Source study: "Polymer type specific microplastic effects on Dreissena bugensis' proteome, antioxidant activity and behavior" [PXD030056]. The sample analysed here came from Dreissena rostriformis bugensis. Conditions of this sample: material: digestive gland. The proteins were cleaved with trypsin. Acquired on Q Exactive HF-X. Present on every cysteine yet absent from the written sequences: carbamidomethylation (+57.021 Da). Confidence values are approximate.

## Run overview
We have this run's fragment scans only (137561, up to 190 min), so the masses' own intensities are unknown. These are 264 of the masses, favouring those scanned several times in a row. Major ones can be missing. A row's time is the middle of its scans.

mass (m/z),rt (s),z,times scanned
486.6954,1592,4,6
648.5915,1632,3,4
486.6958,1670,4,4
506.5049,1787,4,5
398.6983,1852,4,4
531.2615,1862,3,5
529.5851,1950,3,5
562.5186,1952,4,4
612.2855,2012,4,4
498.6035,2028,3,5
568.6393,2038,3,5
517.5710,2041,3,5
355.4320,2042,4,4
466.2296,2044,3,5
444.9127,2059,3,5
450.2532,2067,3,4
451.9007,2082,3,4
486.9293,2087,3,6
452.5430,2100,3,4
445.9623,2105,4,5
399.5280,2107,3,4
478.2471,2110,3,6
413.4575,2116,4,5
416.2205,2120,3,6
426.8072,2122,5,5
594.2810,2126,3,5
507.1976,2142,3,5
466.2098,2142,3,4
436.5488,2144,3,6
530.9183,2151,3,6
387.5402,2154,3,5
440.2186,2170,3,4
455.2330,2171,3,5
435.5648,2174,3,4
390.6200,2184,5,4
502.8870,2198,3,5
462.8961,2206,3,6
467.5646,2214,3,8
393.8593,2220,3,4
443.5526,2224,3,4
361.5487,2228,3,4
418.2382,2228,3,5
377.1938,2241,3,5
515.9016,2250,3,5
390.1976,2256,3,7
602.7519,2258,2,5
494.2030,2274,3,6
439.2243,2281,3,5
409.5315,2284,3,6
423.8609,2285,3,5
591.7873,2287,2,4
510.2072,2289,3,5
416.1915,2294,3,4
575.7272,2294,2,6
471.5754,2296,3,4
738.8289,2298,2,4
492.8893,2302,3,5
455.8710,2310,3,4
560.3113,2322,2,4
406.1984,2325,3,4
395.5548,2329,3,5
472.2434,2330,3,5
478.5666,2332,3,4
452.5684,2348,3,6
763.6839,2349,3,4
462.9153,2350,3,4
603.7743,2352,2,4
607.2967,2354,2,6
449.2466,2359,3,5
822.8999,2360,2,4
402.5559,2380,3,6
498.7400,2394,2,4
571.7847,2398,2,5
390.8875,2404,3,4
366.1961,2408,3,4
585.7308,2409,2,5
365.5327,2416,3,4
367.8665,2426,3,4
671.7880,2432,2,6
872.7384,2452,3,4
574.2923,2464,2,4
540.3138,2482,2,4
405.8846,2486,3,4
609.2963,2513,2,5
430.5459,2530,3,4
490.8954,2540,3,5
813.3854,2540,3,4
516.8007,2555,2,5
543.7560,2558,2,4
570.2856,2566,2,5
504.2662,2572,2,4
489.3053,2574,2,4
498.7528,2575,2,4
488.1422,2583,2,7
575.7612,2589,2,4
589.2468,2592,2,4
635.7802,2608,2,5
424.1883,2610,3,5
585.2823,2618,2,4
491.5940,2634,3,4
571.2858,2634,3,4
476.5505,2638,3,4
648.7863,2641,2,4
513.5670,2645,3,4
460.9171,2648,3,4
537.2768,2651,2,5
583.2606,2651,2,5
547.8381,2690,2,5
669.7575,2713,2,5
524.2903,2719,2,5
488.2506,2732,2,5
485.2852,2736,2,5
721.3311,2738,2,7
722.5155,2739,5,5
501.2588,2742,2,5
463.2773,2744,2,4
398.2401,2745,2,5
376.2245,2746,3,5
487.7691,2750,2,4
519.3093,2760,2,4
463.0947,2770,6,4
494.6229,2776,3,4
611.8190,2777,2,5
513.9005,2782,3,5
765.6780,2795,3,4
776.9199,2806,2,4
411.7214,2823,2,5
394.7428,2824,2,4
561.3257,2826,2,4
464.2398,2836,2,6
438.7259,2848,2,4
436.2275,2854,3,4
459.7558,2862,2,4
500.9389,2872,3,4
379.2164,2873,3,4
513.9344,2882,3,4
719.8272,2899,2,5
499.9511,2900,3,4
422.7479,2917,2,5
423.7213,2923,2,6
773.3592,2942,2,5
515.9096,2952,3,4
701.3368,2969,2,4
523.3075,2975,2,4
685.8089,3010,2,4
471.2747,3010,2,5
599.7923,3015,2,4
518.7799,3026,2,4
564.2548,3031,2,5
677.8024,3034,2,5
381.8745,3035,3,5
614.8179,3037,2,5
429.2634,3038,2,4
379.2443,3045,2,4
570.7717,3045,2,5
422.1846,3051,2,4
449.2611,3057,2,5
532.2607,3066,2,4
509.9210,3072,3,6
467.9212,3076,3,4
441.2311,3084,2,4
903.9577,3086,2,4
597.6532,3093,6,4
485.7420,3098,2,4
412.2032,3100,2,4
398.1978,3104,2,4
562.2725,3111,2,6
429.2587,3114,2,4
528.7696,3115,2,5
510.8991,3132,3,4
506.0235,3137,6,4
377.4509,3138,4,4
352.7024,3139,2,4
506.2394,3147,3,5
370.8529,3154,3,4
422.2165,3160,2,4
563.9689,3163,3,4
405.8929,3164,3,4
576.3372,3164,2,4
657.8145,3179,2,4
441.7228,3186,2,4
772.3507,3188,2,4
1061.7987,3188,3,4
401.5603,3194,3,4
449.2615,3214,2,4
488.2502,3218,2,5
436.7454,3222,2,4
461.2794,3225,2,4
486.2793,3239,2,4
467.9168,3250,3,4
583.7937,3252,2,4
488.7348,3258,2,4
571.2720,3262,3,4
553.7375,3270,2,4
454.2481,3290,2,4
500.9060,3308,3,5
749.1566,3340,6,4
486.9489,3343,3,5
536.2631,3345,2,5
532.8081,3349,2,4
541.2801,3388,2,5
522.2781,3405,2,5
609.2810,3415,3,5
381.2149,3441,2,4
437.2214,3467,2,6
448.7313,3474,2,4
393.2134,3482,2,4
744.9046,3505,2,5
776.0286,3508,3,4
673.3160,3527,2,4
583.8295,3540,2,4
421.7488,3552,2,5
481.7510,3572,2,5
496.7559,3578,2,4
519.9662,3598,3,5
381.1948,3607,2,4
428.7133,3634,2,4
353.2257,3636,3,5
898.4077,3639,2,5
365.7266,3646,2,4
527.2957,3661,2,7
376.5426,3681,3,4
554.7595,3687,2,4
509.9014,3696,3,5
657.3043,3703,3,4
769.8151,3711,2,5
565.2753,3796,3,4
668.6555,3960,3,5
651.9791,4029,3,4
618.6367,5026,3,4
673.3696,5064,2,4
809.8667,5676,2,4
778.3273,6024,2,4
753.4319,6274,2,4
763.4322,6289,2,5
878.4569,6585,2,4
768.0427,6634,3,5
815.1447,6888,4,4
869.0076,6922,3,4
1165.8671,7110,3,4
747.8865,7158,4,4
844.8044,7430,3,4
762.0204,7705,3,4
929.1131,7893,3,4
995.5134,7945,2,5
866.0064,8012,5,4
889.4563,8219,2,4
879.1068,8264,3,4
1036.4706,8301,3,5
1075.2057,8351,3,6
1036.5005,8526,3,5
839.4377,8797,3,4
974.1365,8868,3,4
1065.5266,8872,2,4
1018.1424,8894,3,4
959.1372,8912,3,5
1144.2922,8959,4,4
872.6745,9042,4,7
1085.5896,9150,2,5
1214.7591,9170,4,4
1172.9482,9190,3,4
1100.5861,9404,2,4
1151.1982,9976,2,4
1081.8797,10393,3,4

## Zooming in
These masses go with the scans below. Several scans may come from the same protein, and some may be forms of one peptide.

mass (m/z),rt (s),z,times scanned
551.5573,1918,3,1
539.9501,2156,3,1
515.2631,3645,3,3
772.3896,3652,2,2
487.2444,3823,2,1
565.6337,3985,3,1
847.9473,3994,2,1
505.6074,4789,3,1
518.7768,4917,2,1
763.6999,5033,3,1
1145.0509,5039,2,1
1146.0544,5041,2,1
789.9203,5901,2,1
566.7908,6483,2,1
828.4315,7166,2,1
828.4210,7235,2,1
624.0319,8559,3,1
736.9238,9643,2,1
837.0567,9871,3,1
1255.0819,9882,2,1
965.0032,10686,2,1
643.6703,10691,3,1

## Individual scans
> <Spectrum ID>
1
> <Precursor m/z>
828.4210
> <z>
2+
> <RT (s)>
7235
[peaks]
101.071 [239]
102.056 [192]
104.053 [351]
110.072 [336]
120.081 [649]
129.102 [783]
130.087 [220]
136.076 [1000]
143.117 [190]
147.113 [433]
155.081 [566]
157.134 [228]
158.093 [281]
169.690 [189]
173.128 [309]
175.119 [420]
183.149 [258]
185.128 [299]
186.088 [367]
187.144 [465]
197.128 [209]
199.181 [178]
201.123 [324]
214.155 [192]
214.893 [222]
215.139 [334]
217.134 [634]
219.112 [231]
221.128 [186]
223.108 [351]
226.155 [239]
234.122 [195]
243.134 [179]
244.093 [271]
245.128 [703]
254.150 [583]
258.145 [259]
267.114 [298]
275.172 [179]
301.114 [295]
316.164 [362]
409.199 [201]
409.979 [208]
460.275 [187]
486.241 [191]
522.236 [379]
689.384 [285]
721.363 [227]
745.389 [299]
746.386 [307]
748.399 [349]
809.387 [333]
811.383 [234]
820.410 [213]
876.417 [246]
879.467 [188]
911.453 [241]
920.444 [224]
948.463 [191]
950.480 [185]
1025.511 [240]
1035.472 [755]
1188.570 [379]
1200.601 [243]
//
Fragment matches: [(147.113, "y1+"), (522.236, "y4+"), (748.399, "y6+"), (911.453, "y7+"), (1025.511, "y8+"), (1188.570, "y9+"), (721.363, "y12++"), (215.139, "b2+"), (745.389, "b7+"), (129.102, "y1-H2O+"), (130.087, "y1-NH3+"), (197.128, "b2-H2O+"), (187.144, "a2+"), (254.150, "int. PGV"), (136.076, "imm(Y)")]
Putative peptide: TLPGVYNYLINCTK, 90%
Protein: KY-like immunoglobulin-like domain-containing protein (DPMN_098173, A0A9D4LD64, Dreissena polymorpha)

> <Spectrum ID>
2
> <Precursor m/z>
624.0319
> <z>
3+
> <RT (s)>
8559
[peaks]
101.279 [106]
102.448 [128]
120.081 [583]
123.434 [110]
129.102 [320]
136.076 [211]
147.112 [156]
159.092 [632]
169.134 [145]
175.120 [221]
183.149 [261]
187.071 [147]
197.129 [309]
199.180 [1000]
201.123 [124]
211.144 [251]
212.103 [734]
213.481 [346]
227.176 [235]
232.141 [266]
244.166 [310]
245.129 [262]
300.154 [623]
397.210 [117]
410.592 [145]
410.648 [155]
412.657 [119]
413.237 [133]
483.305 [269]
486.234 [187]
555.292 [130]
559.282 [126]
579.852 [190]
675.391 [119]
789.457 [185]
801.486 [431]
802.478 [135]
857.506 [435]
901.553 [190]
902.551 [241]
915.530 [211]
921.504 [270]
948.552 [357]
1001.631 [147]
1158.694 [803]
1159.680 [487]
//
Fragment matches: [(147.112, "y1+"), (244.166, "y2+"), (801.486, "y8+"), (948.552, "y9+"), (1158.694, "y11+"), (579.852, "y11++"), (227.176, "b2+"), (413.237, "b4+"), (129.102, "y1-H2O+"), (199.180, "a2+"), (300.154, "int. LGE"), (486.234, "int. GELW"), (120.081, "imm(F)"), (159.092, "imm(W)")]
Putative peptide: ILGELWPLFGGTLTKPK, 90%
Protein: ABC transporter domain-containing protein (DPMN_091665, A0A9D4QZG1, Dreissena polymorpha)

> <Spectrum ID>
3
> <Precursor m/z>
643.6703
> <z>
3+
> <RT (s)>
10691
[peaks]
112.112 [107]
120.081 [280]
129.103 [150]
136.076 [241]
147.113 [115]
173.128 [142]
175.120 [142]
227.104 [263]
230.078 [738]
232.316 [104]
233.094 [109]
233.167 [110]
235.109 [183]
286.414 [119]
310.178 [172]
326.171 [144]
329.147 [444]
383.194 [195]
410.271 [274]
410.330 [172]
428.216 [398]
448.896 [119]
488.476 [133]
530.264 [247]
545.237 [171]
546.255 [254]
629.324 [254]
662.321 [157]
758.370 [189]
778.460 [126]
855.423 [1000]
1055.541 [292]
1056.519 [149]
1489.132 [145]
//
Fragment matches: [(147.113, "y1+"), (310.178, "y2+"), (530.264, "y4+"), (629.324, "y5+"), (758.370, "y6+"), (855.423, "y7+"), (1055.541, "y9+"), (230.078, "b2+"), (329.147, "b3+"), (428.216, "b4+"), (662.321, "b6+"), (129.103, "y1-H2O+"), (227.104, "int. PE"), (235.109, "int. SF"), (326.171, "int. PEV"), (383.194, "int. PEVG"), (546.255, "int. PEVGY"), (120.081, "imm(F)"), (136.076, "imm(Y)")]
Putative peptide: DNVVSFLVSLPEVGYYK, 99%
Protein: KY-like immunoglobulin-like domain-containing protein (DPMN_098173, A0A9D4LD64, Dreissena polymorpha)

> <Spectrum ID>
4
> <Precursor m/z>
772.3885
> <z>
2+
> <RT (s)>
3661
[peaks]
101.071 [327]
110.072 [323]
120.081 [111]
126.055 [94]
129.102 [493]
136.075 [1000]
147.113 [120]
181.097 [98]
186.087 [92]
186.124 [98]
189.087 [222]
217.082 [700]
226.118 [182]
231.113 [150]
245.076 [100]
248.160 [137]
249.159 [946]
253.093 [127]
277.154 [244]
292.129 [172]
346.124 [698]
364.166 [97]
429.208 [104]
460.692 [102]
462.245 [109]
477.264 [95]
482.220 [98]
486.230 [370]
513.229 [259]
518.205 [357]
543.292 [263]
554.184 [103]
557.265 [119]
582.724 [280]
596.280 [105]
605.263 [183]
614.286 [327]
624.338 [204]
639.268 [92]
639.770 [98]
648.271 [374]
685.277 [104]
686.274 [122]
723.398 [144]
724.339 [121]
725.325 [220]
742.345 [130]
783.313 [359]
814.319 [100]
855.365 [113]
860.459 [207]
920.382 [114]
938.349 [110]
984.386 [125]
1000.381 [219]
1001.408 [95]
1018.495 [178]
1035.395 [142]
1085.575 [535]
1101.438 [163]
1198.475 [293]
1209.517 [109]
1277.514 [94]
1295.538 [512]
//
Fragment matches: [(147.113, "y1+"), (248.160, "y2+"), (477.264, "y4+"), (624.338, "y5+"), (723.398, "y6+"), (860.459, "y7+"), (1085.575, "y9+"), (543.292, "y9++"), (217.082, "b2+"), (346.124, "b3+"), (129.102, "y1-H2O+"), (189.087, "a2+"), (462.245, "int. PQHV"), (101.071, "imm(Q)"), (110.072, "imm(H)"), (120.081, "imm(F)")]
Putative peptide: SEELPQHVFTQTK, 99%
Protein: KY-like immunoglobulin-like domain-containing protein (DPMN_098173, A0A9D4LD64, Dreissena polymorpha)

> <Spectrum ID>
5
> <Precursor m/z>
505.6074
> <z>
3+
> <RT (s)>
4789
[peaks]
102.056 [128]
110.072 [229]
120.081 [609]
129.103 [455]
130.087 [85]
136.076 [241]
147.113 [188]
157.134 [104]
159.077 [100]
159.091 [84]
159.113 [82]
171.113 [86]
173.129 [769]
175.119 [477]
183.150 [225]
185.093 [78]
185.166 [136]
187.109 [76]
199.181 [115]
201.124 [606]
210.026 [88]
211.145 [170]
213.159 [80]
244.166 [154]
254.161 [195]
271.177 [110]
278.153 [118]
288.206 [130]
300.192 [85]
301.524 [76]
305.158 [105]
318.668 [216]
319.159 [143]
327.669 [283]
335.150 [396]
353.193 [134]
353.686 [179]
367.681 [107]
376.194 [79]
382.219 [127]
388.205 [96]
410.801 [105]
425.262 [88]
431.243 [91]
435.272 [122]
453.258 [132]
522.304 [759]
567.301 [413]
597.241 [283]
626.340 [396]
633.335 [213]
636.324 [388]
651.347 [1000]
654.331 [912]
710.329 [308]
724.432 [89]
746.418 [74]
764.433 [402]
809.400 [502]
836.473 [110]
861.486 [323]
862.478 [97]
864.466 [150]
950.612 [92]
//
Fragment matches: [(175.119, "y1+"), (288.206, "y2+"), (435.272, "y3+"), (522.304, "y4+"), (651.347, "y5+"), (764.433, "y6+"), (861.486, "y7+"), (431.243, "y7++"), (254.161, "b2+"), (382.219, "b3+"), (453.258, "b4+"), (567.301, "b5+"), (654.331, "b6+"), (327.669, "b6++"), (376.194, "b7++"), (864.466, "b8+"), (271.177, "y2-NH3+"), (633.335, "y5-H2O+"), (746.418, "y6-H2O+"), (636.324, "b6-H2O+"), (318.668, "b6-H2O++"), (319.159, "b6-NH3++"), (367.681, "b7-NH3++"), (425.262, "a4+"), (626.340, "a6+"), (836.473, "a8+"), (183.150, "int. PL-CO"), (185.093, "int. SP"), (211.145, "int. PL"), (102.056, "imm(E)"), (120.081, "imm(F)")]
Putative peptide: RPQANSPLESFIR, 99%
Protein: Arf-GAP domain-containing protein (DPMN_082436, A0A9D4BHG9, Dreissena polymorpha)

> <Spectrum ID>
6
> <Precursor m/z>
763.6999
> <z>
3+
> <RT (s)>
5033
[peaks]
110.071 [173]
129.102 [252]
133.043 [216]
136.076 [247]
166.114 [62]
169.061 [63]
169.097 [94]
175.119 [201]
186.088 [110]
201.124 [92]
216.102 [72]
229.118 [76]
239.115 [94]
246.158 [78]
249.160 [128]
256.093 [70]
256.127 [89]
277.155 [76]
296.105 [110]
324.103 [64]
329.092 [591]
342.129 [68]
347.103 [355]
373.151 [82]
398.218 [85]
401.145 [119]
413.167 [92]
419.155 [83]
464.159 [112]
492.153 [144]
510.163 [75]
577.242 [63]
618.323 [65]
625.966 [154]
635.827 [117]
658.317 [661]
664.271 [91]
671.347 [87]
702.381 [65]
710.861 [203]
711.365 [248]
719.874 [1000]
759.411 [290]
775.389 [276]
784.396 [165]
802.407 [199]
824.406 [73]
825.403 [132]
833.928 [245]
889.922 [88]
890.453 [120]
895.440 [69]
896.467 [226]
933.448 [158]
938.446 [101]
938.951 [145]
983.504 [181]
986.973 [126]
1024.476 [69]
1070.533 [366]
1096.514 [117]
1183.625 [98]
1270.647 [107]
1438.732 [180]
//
Fragment matches: [(175.119, "y1+"), (702.381, "y6+"), (759.411, "y7+"), (896.467, "y8+"), (983.504, "y9+"), (1070.533, "y10+"), (1183.625, "y11+"), (1270.647, "y12+"), (635.827, "y12++"), (671.347, "y13++"), (1438.732, "y14+"), (719.874, "y14++"), (784.396, "y15++"), (833.928, "y16++"), (347.103, "b3+"), (510.163, "b4+"), (710.861, "y14-H2O++"), (711.365, "y14-NH3++"), (775.389, "y15-H2O++"), (169.061, "b2-H2O+"), (329.092, "b3-H2O+"), (492.153, "b4-H2O+"), (169.097, "int. PA"), (201.124, "int. SL"), (229.118, "int. VE"), (249.160, "int. YI-CO"), (256.127, "int. PAS"), (277.155, "int. YI"), (296.105, "int. CY-CO"), (324.103, "int. CY"), (110.071, "imm(H)"), (133.043, "imm(C(cam))"), (136.076, "imm(Y)")]
Putative peptide: EGCYIVEPASLSSHGNLSNVR, 99%
Protein: KY-like immunoglobulin-like domain-containing protein (DPMN_098173, A0A9D4LD64, Dreissena polymorpha)

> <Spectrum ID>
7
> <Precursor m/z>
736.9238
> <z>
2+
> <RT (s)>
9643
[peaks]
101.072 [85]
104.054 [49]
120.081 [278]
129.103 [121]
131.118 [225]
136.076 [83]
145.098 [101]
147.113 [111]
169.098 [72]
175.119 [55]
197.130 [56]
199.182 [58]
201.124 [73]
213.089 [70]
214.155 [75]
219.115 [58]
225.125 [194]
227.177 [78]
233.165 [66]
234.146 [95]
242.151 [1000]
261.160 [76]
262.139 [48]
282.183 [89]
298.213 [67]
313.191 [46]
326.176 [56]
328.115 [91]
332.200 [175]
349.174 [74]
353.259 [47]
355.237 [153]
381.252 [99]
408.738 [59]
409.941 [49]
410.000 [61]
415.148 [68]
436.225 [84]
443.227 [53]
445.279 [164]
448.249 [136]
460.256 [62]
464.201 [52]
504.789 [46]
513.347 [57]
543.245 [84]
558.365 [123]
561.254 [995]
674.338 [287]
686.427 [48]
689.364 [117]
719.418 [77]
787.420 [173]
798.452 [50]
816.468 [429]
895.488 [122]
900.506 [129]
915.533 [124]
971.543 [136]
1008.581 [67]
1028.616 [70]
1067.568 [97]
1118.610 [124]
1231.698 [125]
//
Fragment matches: [(147.113, "y1+"), (234.146, "y2+"), (349.174, "y3+"), (464.201, "y4+"), (561.254, "y5+"), (674.338, "y6+"), (787.420, "y7+"), (900.506, "y8+"), (971.543, "y9+"), (1118.610, "y10+"), (1231.698, "y11+"), (242.151, "b2+"), (355.237, "b3+"), (686.427, "b6+"), (129.103, "y1-H2O+"), (543.245, "y5-H2O+"), (225.125, "b2-NH3+"), (214.155, "a2+"), (199.182, "int. LL-CO"), (213.089, "int. PD"), (219.115, "int. FA"), (227.177, "int. LL"), (233.165, "int. IF-CO"), (261.160, "int. IF"), (298.213, "int. ALL"), (328.115, "int. PDD"), (332.200, "int. IFA"), (415.148, "int. PDDS"), (460.256, "int. QIFA"), (101.072, "imm(Q)"), (120.081, "imm(F)")]
Putative peptide: LQIFALLLPDDSK, 99%
Protein: KY-like immunoglobulin-like domain-containing protein (DPMN_098173, A0A9D4LD64, Dreissena polymorpha)

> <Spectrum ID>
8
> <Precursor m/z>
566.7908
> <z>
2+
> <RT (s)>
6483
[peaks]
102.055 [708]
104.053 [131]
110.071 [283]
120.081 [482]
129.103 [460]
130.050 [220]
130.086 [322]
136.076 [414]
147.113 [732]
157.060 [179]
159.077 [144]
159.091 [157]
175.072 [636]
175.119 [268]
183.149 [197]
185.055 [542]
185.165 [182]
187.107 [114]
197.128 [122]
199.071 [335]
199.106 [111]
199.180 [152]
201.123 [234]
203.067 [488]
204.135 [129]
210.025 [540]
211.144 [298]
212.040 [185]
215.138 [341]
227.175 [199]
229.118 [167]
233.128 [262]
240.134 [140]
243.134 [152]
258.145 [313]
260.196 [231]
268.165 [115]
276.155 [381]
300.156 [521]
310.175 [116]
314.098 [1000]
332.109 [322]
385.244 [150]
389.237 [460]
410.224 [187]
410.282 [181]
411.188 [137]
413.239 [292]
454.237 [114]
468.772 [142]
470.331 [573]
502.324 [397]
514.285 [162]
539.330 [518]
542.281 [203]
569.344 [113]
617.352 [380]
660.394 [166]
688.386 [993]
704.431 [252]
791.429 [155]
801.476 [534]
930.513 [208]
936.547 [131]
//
Fragment matches: [(147.113, "y1+"), (276.155, "y2+"), (389.237, "y3+"), (502.324, "y4+"), (617.352, "y5+"), (688.386, "y6+"), (801.476, "y7+"), (930.513, "y8+"), (203.067, "b2+"), (332.109, "b3+"), (129.103, "y1-H2O+"), (130.086, "y1-NH3+"), (258.145, "y2-H2O+"), (185.055, "b2-H2O+"), (314.098, "b3-H2O+"), (175.072, "a2+"), (300.156, "int. LAD"), (413.239, "int. LADI"), (102.055, "imm(E)")]
Putative peptide: DSELADILEK, 99%
Protein: ABC transporter domain-containing protein (DPMN_091665, A0A9D4QZG1, Dreissena polymorpha)

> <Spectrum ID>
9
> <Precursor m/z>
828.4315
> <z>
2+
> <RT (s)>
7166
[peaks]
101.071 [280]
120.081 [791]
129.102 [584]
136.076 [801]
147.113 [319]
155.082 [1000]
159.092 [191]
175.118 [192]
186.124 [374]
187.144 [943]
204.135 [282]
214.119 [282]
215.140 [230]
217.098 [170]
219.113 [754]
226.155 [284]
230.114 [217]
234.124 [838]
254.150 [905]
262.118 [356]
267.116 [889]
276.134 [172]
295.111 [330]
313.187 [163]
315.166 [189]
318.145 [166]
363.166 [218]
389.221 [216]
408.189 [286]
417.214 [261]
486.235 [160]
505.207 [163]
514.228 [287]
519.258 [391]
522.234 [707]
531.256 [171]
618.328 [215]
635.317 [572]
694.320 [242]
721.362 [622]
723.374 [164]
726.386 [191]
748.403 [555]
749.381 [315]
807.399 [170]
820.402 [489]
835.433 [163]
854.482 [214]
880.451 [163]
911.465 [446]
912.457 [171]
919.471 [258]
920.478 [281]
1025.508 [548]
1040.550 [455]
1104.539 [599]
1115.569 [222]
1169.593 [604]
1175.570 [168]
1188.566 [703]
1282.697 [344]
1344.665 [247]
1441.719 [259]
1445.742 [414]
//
Same precursor as scan 1. The peaks in common include scan 1's b2+, y1+, y4+, y6+, y7+, y8+, y9+ and y12++.
Fragment matches: [(147.113, "y1+"), (408.189, "y3+"), (522.234, "y4+"), (635.317, "y5+"), (748.403, "y6+"), (911.465, "y7+"), (1025.508, "y8+"), (1188.566, "y9+"), (1344.665, "y11+"), (1441.719, "y12+"), (721.362, "y12++"), (215.140, "b2+"), (129.102, "y1-H2O+"), (505.207, "y4-NH3+"), (187.144, "a2+"), (254.150, "int. PGV"), (417.214, "int. PGVY"), (531.256, "int. PGVYN"), (694.320, "int. PGVYNY"), (136.076, "imm(Y)")]
Putative peptide: TLPGVYNYLINCTK, 90%
Protein: KY-like immunoglobulin-like domain-containing protein (DPMN_098173, A0A9D4LD64, Dreissena polymorpha)

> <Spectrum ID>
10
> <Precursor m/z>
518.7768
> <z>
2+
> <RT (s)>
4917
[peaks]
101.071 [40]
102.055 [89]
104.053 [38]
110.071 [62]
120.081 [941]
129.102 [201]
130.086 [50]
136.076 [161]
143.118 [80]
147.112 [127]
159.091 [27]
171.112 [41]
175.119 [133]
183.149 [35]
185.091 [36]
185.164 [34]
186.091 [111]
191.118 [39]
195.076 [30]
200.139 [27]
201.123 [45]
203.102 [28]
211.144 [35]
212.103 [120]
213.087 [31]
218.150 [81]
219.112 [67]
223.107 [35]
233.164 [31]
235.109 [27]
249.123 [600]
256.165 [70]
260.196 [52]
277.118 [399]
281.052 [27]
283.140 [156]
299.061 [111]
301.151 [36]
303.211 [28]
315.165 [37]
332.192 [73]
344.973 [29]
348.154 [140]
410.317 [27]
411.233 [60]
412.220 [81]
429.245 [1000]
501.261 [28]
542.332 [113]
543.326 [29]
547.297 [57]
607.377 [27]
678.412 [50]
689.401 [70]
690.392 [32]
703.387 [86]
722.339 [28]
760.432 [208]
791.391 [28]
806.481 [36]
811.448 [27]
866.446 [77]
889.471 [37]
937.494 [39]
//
Fragment matches: [(147.112, "y1+"), (218.150, "y2+"), (332.192, "y3+"), (429.245, "y4+"), (542.332, "y5+"), (689.401, "y6+"), (760.432, "y7+"), (889.471, "y8+"), (277.118, "b2+"), (348.154, "b3+"), (129.102, "y1-H2O+"), (130.086, "y1-NH3+"), (200.139, "y2-H2O+"), (201.123, "y2-NH3+"), (315.165, "y3-NH3+"), (411.233, "y4-H2O+"), (412.220, "y4-NH3+"), (249.123, "a2+"), (183.149, "int. IP-CO"), (191.118, "int. AF-CO"), (211.144, "int. IP"), (212.103, "int. PN"), (219.112, "int. AF"), (283.140, "int. PNA"), (102.055, "imm(E)"), (120.081, "imm(F)")]
Putative peptide: FEAFIPNAK, 99%
Protein: KY-like immunoglobulin-like domain-containing protein (DPMN_098173, A0A9D4LD64, Dreissena polymorpha)

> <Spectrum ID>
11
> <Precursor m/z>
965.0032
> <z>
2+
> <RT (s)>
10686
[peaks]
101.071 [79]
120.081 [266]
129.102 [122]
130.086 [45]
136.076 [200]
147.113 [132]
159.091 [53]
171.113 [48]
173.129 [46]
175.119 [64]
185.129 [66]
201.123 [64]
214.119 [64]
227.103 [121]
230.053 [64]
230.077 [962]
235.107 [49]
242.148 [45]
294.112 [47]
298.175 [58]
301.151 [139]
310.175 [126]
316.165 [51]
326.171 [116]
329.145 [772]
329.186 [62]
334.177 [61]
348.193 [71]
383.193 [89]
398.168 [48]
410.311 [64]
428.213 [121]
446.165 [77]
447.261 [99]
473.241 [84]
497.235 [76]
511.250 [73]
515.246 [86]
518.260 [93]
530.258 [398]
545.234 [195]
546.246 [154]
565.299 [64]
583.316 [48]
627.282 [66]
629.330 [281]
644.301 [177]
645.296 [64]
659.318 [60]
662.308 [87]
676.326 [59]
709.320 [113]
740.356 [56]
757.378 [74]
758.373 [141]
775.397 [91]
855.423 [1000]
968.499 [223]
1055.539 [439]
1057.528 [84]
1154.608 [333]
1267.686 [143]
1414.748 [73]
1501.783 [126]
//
Same neutral mass as scan 3, in a different charge state and at about the same time. Shared peaks include scan 3's b6+, y1+, y2+, y4+, y5+, y6+, y7+ and y9+.
Fragment matches: [(147.113, "y1+"), (310.175, "y2+"), (473.241, "y3+"), (530.258, "y4+"), (629.330, "y5+"), (758.373, "y6+"), (855.423, "y7+"), (968.499, "y8+"), (1055.539, "y9+"), (1154.608, "y10+"), (1267.686, "y11+"), (1414.748, "y12+"), (1501.783, "y13+"), (230.077, "b2+"), (329.145, "b3+"), (428.213, "b4+"), (515.246, "b5+"), (662.308, "b6+"), (775.397, "b7+"), (129.102, "y1-H2O+"), (130.086, "y1-NH3+"), (740.356, "y6-H2O+"), (497.235, "b5-H2O+"), (644.301, "b6-H2O+"), (645.296, "b6-NH3+"), (757.378, "b7-H2O+"), (301.151, "a3+"), (173.129, "int. SL-CO"), (201.123, "int. SL"), (214.119, "int. NV"), (227.103, "int. PE"), (235.107, "int. SF"), (298.175, "int. SLP"), (316.165, "int. VSF-H2O"), (326.171, "int. PEV"), (334.177, "int. VSF"), (348.193, "int. SFL"), (383.193, "int. PEVG"), (447.261, "int. VSFL"), (709.320, "int. PEVGYY"), (120.081, "imm(F)"), (136.076, "imm(Y)")]
Putative peptide: DNVVSFLVSLPEVGYYK, 99%
Protein: KY-like immunoglobulin-like domain-containing protein (DPMN_098173, A0A9D4LD64, Dreissena polymorpha)

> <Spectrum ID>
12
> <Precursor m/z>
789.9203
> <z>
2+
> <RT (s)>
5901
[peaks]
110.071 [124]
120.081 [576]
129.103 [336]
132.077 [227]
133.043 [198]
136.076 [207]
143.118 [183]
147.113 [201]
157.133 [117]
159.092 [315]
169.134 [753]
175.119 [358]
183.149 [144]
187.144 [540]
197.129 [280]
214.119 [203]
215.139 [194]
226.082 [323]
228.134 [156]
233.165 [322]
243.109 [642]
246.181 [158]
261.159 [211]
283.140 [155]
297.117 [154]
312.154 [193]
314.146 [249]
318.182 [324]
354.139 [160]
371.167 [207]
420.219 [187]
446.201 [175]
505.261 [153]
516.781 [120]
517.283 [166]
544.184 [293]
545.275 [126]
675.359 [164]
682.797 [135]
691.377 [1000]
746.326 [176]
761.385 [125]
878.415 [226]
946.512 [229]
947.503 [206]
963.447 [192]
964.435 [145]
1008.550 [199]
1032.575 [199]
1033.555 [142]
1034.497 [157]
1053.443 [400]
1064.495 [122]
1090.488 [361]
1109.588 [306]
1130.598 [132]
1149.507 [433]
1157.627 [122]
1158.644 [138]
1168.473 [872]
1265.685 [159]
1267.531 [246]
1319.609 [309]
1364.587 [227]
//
Fragment matches: [(147.113, "y1+"), (246.181, "y2+"), (691.377, "y6+"), (1008.550, "y9+"), (1109.588, "y10+"), (1265.685, "y12+"), (243.109, "b2+"), (314.146, "b3+"), (371.167, "b4+"), (129.103, "y1-H2O+"), (226.082, "b2-NH3+"), (297.117, "b3-NH3+"), (354.139, "b4-NH3+"), (228.134, "int. AGV"), (283.140, "int. PAN"), (318.182, "int. GFI"), (446.201, "int. PANY"), (545.275, "int. PANYV"), (120.081, "imm(F)"), (136.076, "imm(Y)")]
Putative peptide: NQAGVTGFIPANYVK, 99%
Protein: Tyrosine-protein kinase (DPMN_113413, A0A9D4QRJ1, Dreissena polymorpha)

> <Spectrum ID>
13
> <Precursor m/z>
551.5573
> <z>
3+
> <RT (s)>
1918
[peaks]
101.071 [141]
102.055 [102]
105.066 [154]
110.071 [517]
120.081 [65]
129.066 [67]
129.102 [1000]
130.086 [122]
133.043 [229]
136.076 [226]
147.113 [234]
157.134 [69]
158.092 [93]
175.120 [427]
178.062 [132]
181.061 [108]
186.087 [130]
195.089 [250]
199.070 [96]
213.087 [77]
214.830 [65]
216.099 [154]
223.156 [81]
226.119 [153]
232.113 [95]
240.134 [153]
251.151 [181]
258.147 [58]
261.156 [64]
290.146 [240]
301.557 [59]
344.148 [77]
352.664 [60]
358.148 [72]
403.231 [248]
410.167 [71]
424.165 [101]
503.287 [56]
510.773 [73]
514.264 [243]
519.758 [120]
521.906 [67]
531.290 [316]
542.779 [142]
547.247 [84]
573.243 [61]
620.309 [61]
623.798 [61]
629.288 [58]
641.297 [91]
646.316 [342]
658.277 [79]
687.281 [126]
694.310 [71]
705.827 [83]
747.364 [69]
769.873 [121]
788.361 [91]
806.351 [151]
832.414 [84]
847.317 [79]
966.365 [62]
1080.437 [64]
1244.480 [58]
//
Fragment matches: [(175.120, "y1+"), (290.146, "y2+"), (403.231, "y3+"), (531.290, "y4+"), (646.316, "y5+"), (806.351, "y6+"), (216.099, "b2+"), (573.243, "b5+"), (687.281, "b6+"), (344.148, "b6++"), (847.317, "b7+"), (424.165, "b7++"), (158.092, "y1-NH3+"), (514.264, "y4-NH3+"), (629.288, "y5-NH3+"), (199.070, "b2-NH3+"), (186.087, "int. QG"), (195.089, "int. GH"), (101.071, "imm(Q)"), (110.071, "imm(H)"), (133.043, "imm(C(cam))"), (136.076, "imm(Y)")]
Putative peptide: SQGHYNCCDQIDR, 99%
Protein: Tyrosine-protein kinase (DPMN_113413, A0A9D4QRJ1, Dreissena polymorpha)

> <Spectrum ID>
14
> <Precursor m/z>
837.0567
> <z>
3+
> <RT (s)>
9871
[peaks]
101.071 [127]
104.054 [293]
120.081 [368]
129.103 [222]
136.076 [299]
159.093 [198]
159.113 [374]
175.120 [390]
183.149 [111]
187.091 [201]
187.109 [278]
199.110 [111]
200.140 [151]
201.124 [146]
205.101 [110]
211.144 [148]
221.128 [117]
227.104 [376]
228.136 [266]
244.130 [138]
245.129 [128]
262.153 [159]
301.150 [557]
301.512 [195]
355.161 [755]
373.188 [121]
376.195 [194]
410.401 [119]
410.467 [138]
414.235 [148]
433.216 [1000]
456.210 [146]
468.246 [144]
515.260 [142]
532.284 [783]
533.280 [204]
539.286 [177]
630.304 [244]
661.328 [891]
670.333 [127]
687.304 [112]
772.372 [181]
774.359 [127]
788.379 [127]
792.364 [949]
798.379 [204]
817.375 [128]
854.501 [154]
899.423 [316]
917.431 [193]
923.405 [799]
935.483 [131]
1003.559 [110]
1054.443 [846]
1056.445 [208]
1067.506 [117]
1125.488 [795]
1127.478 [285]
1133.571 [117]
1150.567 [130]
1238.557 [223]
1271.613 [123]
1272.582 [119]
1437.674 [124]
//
Fragment matches: [(175.120, "y1+"), (262.153, "y2+"), (376.195, "y3+"), (433.216, "y4+"), (532.284, "y5+"), (661.328, "y6+"), (792.364, "y7+"), (923.405, "y8+"), (1054.443, "y9+"), (1125.488, "y10+"), (1238.557, "y11+"), (187.109, "b2+"), (301.150, "b3+"), (414.235, "b4+"), (630.304, "b6+"), (917.431, "b8+"), (1271.613, "b11+"), (245.129, "y2-NH3+"), (515.260, "y5-NH3+"), (774.359, "y7-H2O+"), (798.379, "b7-H2O+"), (899.423, "b8-H2O+"), (1437.674, "b13-H2O+"), (159.113, "a2+"), (199.110, "int. TP"), (200.140, "int. NL-CO"), (227.104, "int. PE"), (228.136, "int. NL"), (355.161, "int. PEQ"), (456.210, "int. TPEQ"), (468.246, "int. PEQI"), (539.286, "int. PEQIA"), (101.071, "imm(Q)"), (104.054, "imm(M)"), (159.093, "imm(W)")]
Putative peptide: SVNLDTWTPEQIAMMMEVGNSR, 99%
Protein: Arf-GAP domain-containing protein (DPMN_082436, A0A9D4BHG9, Dreissena polymorpha)

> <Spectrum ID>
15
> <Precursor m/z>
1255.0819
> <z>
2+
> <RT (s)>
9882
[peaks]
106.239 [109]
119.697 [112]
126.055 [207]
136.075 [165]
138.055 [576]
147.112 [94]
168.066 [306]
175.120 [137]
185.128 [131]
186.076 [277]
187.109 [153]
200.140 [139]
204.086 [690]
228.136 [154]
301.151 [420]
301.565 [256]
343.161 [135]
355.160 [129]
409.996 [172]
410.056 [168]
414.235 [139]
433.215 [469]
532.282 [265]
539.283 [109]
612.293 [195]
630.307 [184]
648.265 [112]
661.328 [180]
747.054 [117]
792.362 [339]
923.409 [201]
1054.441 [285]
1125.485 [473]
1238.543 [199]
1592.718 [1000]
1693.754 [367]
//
Same neutral mass as scan 14, at another charge and at about the same time. The peaks in common include scan 14's y1+, y4+, y5+, y6+, y7+, y8+, y9+ and y10+.
Fragment matches: [(175.120, "y1+"), (433.215, "y4+"), (532.282, "y5+"), (661.328, "y6+"), (792.362, "y7+"), (923.409, "y8+"), (1054.441, "y9+"), (1125.485, "y10+"), (1592.718, "y14+"), (1693.754, "y15+"), (187.109, "b2+"), (301.151, "b3+"), (414.235, "b4+"), (630.307, "b6+"), (612.293, "b6-H2O+"), (185.128, "int. IA"), (200.140, "int. NL-CO"), (228.136, "int. NL"), (343.161, "int. NLD"), (355.160, "int. PEQ"), (539.283, "int. PEQIA")]
Putative peptide: SVNLDTWTPEQIAMMMEVGNSR, 99%
Protein: Arf-GAP domain-containing protein (DPMN_082436, A0A9D4BHG9, Dreissena polymorpha)

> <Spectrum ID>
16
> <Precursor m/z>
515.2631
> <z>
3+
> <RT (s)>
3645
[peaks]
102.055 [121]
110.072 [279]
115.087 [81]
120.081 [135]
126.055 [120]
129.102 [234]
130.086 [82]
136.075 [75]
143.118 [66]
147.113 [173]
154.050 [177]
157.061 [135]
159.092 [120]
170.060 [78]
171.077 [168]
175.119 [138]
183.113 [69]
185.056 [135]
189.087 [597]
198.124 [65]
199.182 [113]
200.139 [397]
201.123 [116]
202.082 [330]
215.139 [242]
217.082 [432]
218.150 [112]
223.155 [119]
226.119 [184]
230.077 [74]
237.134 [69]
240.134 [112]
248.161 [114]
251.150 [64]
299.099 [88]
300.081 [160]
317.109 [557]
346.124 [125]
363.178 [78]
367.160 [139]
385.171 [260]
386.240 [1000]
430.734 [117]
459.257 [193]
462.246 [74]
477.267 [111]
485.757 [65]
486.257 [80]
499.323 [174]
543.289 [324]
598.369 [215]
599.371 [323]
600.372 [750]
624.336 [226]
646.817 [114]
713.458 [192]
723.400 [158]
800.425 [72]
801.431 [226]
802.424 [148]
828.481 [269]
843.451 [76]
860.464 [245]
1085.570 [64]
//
The same neutral mass as scan 4, in a different charge state and at about the same time. The peaks in common include that scan's y1+, y2+, y4+, y5+, y6+, y7+, y9+ and y9++.
Fragment matches: [(147.113, "y1+"), (248.161, "y2+"), (477.267, "y4+"), (624.336, "y5+"), (723.400, "y6+"), (860.464, "y7+"), (430.734, "y7++"), (1085.570, "y9+"), (543.289, "y9++"), (217.082, "b2+"), (346.124, "b3+"), (129.102, "y1-H2O+"), (130.086, "y1-NH3+"), (459.257, "y4-H2O+"), (485.757, "y8-H2O++"), (486.257, "y8-NH3++"), (189.087, "a2+"), (363.178, "int. PQH"), (462.246, "int. PQHV"), (102.055, "imm(E)"), (110.072, "imm(H)"), (120.081, "imm(F)")]
Putative peptide: SEELPQHVFTQTK, 99%
Protein: KY-like immunoglobulin-like domain-containing protein (DPMN_098173, A0A9D4LD64, Dreissena polymorpha)

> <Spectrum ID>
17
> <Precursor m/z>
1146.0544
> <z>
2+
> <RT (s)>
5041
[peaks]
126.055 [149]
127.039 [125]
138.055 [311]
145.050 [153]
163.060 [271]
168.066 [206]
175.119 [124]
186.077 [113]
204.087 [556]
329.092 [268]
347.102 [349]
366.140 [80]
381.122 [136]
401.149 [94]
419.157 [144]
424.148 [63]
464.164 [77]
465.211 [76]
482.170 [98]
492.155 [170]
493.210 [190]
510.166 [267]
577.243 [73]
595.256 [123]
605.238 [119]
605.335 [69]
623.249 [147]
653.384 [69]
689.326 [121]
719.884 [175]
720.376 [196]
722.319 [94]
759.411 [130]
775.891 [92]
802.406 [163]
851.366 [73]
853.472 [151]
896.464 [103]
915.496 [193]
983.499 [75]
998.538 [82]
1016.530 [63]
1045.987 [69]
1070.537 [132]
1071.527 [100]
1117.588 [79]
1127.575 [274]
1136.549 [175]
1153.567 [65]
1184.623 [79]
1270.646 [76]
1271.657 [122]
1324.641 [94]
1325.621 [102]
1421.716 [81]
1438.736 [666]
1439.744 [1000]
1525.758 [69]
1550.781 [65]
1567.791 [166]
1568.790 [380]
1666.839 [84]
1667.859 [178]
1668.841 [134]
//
Fragment matches: [(175.119, "y1+"), (759.411, "y7+"), (896.464, "y8+"), (983.499, "y9+"), (1070.537, "y10+"), (1270.646, "y12+"), (1438.736, "y14+"), (719.884, "y14++"), (1567.791, "y15+"), (1666.839, "y16+"), (347.102, "b3+"), (510.166, "b4+"), (623.249, "b5+"), (722.319, "b6+"), (851.366, "b7+"), (1324.641, "y13-NH3+"), (1421.716, "y14-NH3+"), (1550.781, "y15-NH3+"), (775.891, "y15-NH3++"), (1071.527, "y20-H2O++"), (329.092, "b3-H2O+"), (492.155, "b4-H2O+"), (605.238, "b5-H2O+"), (482.170, "a4+"), (595.256, "a5+"), (1136.549, "precursor-NH3++"), (381.122, "int. GCY"), (1271.657, "y12+ iso1"), (1439.744, "y14+ iso1"), (1568.790, "y15+ iso1")]
Putative peptide: EGCYIVEPASLSSHGNLSNVR via the M+2 peak, 99%
Protein: KY-like immunoglobulin-like domain-containing protein (DPMN_098173, A0A9D4LD64, Dreissena polymorpha)

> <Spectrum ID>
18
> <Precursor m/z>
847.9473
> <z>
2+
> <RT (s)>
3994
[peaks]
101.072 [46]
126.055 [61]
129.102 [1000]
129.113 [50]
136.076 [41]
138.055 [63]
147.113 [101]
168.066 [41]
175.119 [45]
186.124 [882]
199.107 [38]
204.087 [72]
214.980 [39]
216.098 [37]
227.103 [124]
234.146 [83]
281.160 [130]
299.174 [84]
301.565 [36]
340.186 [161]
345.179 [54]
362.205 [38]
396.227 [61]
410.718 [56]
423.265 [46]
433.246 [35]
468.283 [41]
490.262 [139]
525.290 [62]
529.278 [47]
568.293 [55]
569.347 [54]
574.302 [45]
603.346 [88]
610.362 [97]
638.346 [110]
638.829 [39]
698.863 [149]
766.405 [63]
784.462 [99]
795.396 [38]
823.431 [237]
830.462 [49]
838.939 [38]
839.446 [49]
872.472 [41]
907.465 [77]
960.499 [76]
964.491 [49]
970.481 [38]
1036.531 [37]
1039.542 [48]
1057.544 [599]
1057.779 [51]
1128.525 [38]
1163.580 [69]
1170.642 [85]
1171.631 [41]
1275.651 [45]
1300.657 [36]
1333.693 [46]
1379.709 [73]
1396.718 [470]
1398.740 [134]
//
Fragment matches: [(147.113, "y1+"), (234.146, "y2+"), (362.205, "y3+"), (433.246, "y4+"), (490.262, "y5+"), (603.346, "y6+"), (766.405, "y7+"), (823.431, "y8+"), (960.499, "y9+"), (1057.544, "y10+"), (529.278, "y10++"), (1170.642, "y11+"), (1396.718, "y13+"), (698.863, "y13++"), (299.174, "b3+"), (396.227, "b4+"), (638.346, "b6+"), (872.472, "b8+"), (1333.693, "b13+"), (129.102, "y1-H2O+"), (345.179, "y3-NH3+"), (1039.542, "y10-H2O+"), (1379.709, "y13-NH3+"), (281.160, "b3-H2O+"), (610.362, "a6+"), (838.939, "precursor-H2O++"), (839.446, "precursor-NH3++"), (186.124, "int. GK"), (199.107, "int. PE-CO"), (216.098, "int. QS"), (227.103, "int. PE"), (340.186, "int. PEL"), (468.283, "int. KPEL"), (568.293, "int. PHGYL"), (574.302, "int. PELPH"), (101.072, "imm(Q)"), (136.076, "imm(Y)")]
Putative peptide: [Acetyl]-AGKPELPHGYLGAQSK, 99%
Protein: KY-like immunoglobulin-like domain-containing protein (DPMN_098173, A0A9D4LD64, Dreissena polymorpha)

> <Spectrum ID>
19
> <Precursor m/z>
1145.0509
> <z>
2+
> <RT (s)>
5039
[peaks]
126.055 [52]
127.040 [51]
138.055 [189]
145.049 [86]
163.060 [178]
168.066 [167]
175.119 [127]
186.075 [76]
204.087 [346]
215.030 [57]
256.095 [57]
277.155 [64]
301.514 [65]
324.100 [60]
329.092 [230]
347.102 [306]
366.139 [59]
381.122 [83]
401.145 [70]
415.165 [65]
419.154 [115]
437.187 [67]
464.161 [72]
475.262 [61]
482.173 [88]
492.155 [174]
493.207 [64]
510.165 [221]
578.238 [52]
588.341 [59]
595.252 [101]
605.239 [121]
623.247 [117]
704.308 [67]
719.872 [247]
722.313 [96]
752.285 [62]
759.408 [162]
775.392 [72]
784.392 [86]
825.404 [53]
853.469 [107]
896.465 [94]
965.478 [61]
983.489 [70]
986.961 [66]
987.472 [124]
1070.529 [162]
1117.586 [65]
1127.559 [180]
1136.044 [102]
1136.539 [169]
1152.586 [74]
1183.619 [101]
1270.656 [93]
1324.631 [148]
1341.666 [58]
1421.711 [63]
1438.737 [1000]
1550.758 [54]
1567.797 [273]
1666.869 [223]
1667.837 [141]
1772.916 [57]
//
The same neutral mass as scan 6, in a different charge state and at about the same time. The peaks in common include scan 6's y8+, y9+, y10+, y11+, y12+, y14+, y14++ and y15++.
Fragment matches: [(175.119, "y1+"), (475.262, "y4+"), (588.341, "y5+"), (759.408, "y7+"), (896.465, "y8+"), (983.489, "y9+"), (1070.529, "y10+"), (1183.619, "y11+"), (1270.656, "y12+"), (1341.666, "y13+"), (1438.737, "y14+"), (719.872, "y14++"), (1567.797, "y15+"), (784.392, "y15++"), (1666.869, "y16+"), (347.102, "b3+"), (510.165, "b4+"), (623.247, "b5+"), (722.313, "b6+"), (965.478, "y9-H2O+"), (1421.711, "y14-NH3+"), (1550.758, "y15-NH3+"), (775.392, "y15-H2O++"), (825.404, "y16-NH3++"), (329.092, "b3-H2O+"), (492.155, "b4-H2O+"), (605.239, "b5-H2O+"), (704.308, "b6-H2O+"), (482.173, "a4+"), (595.252, "a5+"), (1136.044, "precursor-H2O++"), (1136.539, "precursor-NH3++"), (277.155, "int. YI"), (324.100, "int. CY"), (381.122, "int. GCY"), (437.187, "int. CYI")]
Putative peptide: EGCYIVEPASLSSHGNLSNVR, 99%
Protein: KY-like immunoglobulin-like domain-containing protein (DPMN_098173, A0A9D4LD64, Dreissena polymorpha)

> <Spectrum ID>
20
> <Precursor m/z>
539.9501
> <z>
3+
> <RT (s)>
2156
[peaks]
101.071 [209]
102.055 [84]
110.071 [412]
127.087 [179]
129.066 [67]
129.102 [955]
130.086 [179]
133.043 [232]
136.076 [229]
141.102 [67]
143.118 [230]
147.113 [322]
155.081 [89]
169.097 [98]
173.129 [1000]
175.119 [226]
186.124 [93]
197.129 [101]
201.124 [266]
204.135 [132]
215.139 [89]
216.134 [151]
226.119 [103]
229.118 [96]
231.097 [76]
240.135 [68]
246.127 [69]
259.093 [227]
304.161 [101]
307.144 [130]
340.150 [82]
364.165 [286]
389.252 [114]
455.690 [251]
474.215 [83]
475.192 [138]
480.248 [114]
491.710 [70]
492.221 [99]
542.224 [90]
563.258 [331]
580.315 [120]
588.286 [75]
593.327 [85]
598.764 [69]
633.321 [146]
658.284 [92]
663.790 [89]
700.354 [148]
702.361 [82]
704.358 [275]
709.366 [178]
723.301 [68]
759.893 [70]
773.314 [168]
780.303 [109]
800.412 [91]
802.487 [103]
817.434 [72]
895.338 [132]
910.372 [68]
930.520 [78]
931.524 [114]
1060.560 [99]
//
Fragment matches: [(147.113, "y1+"), (389.252, "y3+"), (802.487, "y7+"), (931.524, "y8+"), (1060.560, "y9+"), (580.315, "y10++"), (709.366, "y12++"), (201.124, "b2+"), (129.102, "y1-H2O+"), (130.086, "y1-NH3+"), (700.354, "y12-H2O++"), (173.129, "a2+"), (102.055, "imm(E)")]
Putative peptide: TVEEVEEGKLDNKK, 99%
Protein: Tyrosine-protein kinase (DPMN_113413, A0A9D4QRJ1, Dreissena polymorpha)

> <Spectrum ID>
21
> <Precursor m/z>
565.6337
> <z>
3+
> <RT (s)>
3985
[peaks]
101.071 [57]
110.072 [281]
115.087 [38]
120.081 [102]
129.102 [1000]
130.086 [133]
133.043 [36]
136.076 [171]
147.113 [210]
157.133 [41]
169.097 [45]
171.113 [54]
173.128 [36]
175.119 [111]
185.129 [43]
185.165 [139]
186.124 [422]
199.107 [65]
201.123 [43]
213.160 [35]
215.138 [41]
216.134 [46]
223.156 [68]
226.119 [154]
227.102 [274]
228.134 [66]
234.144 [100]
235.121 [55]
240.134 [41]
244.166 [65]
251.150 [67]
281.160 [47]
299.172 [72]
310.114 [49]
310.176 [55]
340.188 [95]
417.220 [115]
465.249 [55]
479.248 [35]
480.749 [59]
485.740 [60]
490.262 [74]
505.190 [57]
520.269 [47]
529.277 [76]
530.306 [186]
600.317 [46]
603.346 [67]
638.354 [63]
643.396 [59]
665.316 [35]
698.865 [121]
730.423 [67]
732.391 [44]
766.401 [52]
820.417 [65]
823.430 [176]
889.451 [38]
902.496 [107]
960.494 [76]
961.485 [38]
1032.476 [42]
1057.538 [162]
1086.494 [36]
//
Same neutral mass as scan 18, in a different charge state and at about the same time. The peaks in common include that scan's y5+, y6+, y7+, y8+, y9+, y10+, y10++ and y13++.
Fragment matches: [(147.113, "y1+"), (234.144, "y2+"), (490.262, "y5+"), (603.346, "y6+"), (766.401, "y7+"), (823.430, "y8+"), (960.494, "y9+"), (480.749, "y9++"), (1057.538, "y10+"), (529.277, "y10++"), (698.865, "y13++"), (299.172, "b3+"), (638.354, "b6+"), (465.249, "b9++"), (129.102, "y1-H2O+"), (130.086, "y1-NH3+"), (216.134, "y2-H2O+"), (520.269, "y10-H2O++"), (281.160, "b3-H2O+"), (340.188, "int. PEL"), (101.071, "imm(Q)"), (110.072, "imm(H)"), (136.076, "imm(Y)")]
Putative peptide: [Acetyl]-AGKPELPHGYLGAQSK, 99%
Protein: KY-like immunoglobulin-like domain-containing protein (DPMN_098173, A0A9D4LD64, Dreissena polymorpha)

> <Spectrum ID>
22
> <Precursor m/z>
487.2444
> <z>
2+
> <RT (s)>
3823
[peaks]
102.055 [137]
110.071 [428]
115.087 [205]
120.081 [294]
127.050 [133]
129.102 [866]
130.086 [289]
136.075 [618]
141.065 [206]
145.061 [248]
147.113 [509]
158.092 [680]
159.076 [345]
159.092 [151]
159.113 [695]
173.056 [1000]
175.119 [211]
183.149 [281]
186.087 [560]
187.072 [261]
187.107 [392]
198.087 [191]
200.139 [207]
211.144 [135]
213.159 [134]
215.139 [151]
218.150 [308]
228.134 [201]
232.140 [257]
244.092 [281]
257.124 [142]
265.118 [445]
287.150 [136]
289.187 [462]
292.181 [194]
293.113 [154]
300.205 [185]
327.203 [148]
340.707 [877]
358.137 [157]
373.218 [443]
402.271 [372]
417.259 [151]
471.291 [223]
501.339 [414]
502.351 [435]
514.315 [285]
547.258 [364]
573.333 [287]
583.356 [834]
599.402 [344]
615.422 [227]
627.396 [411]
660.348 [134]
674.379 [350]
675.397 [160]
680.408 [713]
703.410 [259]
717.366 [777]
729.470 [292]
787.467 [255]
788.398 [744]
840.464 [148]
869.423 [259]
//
Fragment matches: [(175.119, "y1+"), (232.140, "y2+"), (547.258, "y4+"), (660.348, "y5+"), (717.366, "y6+"), (788.398, "y7+"), (186.087, "b2+"), (257.124, "b3+"), (158.092, "a2+"), (102.055, "imm(E)"), (159.092, "imm(W)")]
Putative peptide: NAAGLWEGR, 99%
Protein: KY-like immunoglobulin-like domain-containing protein (DPMN_098173, A0A9D4LD64, Dreissena polymorpha)

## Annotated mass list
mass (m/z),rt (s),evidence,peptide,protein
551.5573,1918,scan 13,SQGHYNCCDQIDR,Tyrosine-protein kinase (A0A9D4QRJ1)
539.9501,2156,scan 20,TVEEVEEGKLDNKK,Tyrosine-protein kinase (A0A9D4QRJ1)
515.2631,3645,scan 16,SEELPQHVFTQTK,KY-like immunoglobulin-like domain-containing protein (A0A9D4LD64)
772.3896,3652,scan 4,SEELPQHVFTQTK,KY-like immunoglobulin-like domain-containing protein (A0A9D4LD64)
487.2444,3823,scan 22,NAAGLWEGR,KY-like immunoglobulin-like domain-containing protein (A0A9D4LD64)
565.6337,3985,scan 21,[Acetyl]-AGKPELPHGYLGAQSK,KY-like immunoglobulin-like domain-containing protein (A0A9D4LD64)
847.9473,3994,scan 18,[Acetyl]-AGKPELPHGYLGAQSK,KY-like immunoglobulin-like domain-containing protein (A0A9D4LD64)
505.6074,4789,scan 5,RPQANSPLESFIR,Arf-GAP domain-containing protein (A0A9D4BHG9)
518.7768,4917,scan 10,FEAFIPNAK,KY-like immunoglobulin-like domain-containing protein (A0A9D4LD64)
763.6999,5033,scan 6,EGCYIVEPASLSSHGNLSNVR,KY-like immunoglobulin-like domain-containing protein (A0A9D4LD64)
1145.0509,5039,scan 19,EGCYIVEPASLSSHGNLSNVR,KY-like immunoglobulin-like domain-containing protein (A0A9D4LD64)
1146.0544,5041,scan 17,EGCYIVEPASLSSHGNLSNVR via the M+2 peak,KY-like immunoglobulin-like domain-containing protein (A0A9D4LD64)
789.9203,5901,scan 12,NQAGVTGFIPANYVK,Tyrosine-protein kinase (A0A9D4QRJ1)
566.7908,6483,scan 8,DSELADILEK,ABC transporter domain-containing protein (A0A9D4QZG1)
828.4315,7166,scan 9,TLPGVYNYLINCTK,KY-like immunoglobulin-like domain-containing protein (A0A9D4LD64)
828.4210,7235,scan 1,TLPGVYNYLINCTK,KY-like immunoglobulin-like domain-containing protein (A0A9D4LD64)
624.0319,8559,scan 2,ILGELWPLFGGTLTKPK,ABC transporter domain-containing protein (A0A9D4QZG1)
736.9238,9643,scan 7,LQIFALLLPDDSK,KY-like immunoglobulin-like domain-containing protein (A0A9D4LD64)
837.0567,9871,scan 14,SVNLDTWTPEQIAMMMEVGNSR,Arf-GAP domain-containing protein (A0A9D4BHG9)
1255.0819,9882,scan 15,SVNLDTWTPEQIAMMMEVGNSR,Arf-GAP domain-containing protein (A0A9D4BHG9)
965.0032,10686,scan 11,DNVVSFLVSLPEVGYYK,KY-like immunoglobulin-like domain-containing protein (A0A9D4LD64)
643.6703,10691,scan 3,DNVVSFLVSLPEVGYYK,KY-like immunoglobulin-like domain-containing protein (A0A9D4LD64)

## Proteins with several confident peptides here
- Scans 1, 3, 4, 6, 7, 9, 10, 11, 16, 17, 18, 19, 21 and 22: 8 peptides of KY-like immunoglobulin-like domain-containing protein (DPMN_098173, A0A9D4LD64, Dreissena polymorpha). These scans cover residues 2-17, 62-118, 135-164 and 180-188 of its 221 residues.
- Scans 2 and 8: 2 peptides of ABC transporter domain-containing protein (DPMN_091665, A0A9D4QZG1, Dreissena polymorpha). These scans cover residues 323-339 and 377-386 of its 425 residues.
- Scans 5, 14 and 15: 2 peptides of Arf-GAP domain-containing protein (DPMN_082436, A0A9D4BHG9, Dreissena polymorpha). These scans cover residues 72-93 and 108-120 of its 434 residues.
- Scans 12, 13 and 20: 3 peptides of Tyrosine-protein kinase (DPMN_113413, A0A9D4QRJ1, Dreissena polymorpha). These scans cover residues 28-41, 99-111 and 210-224 of its 494 residues.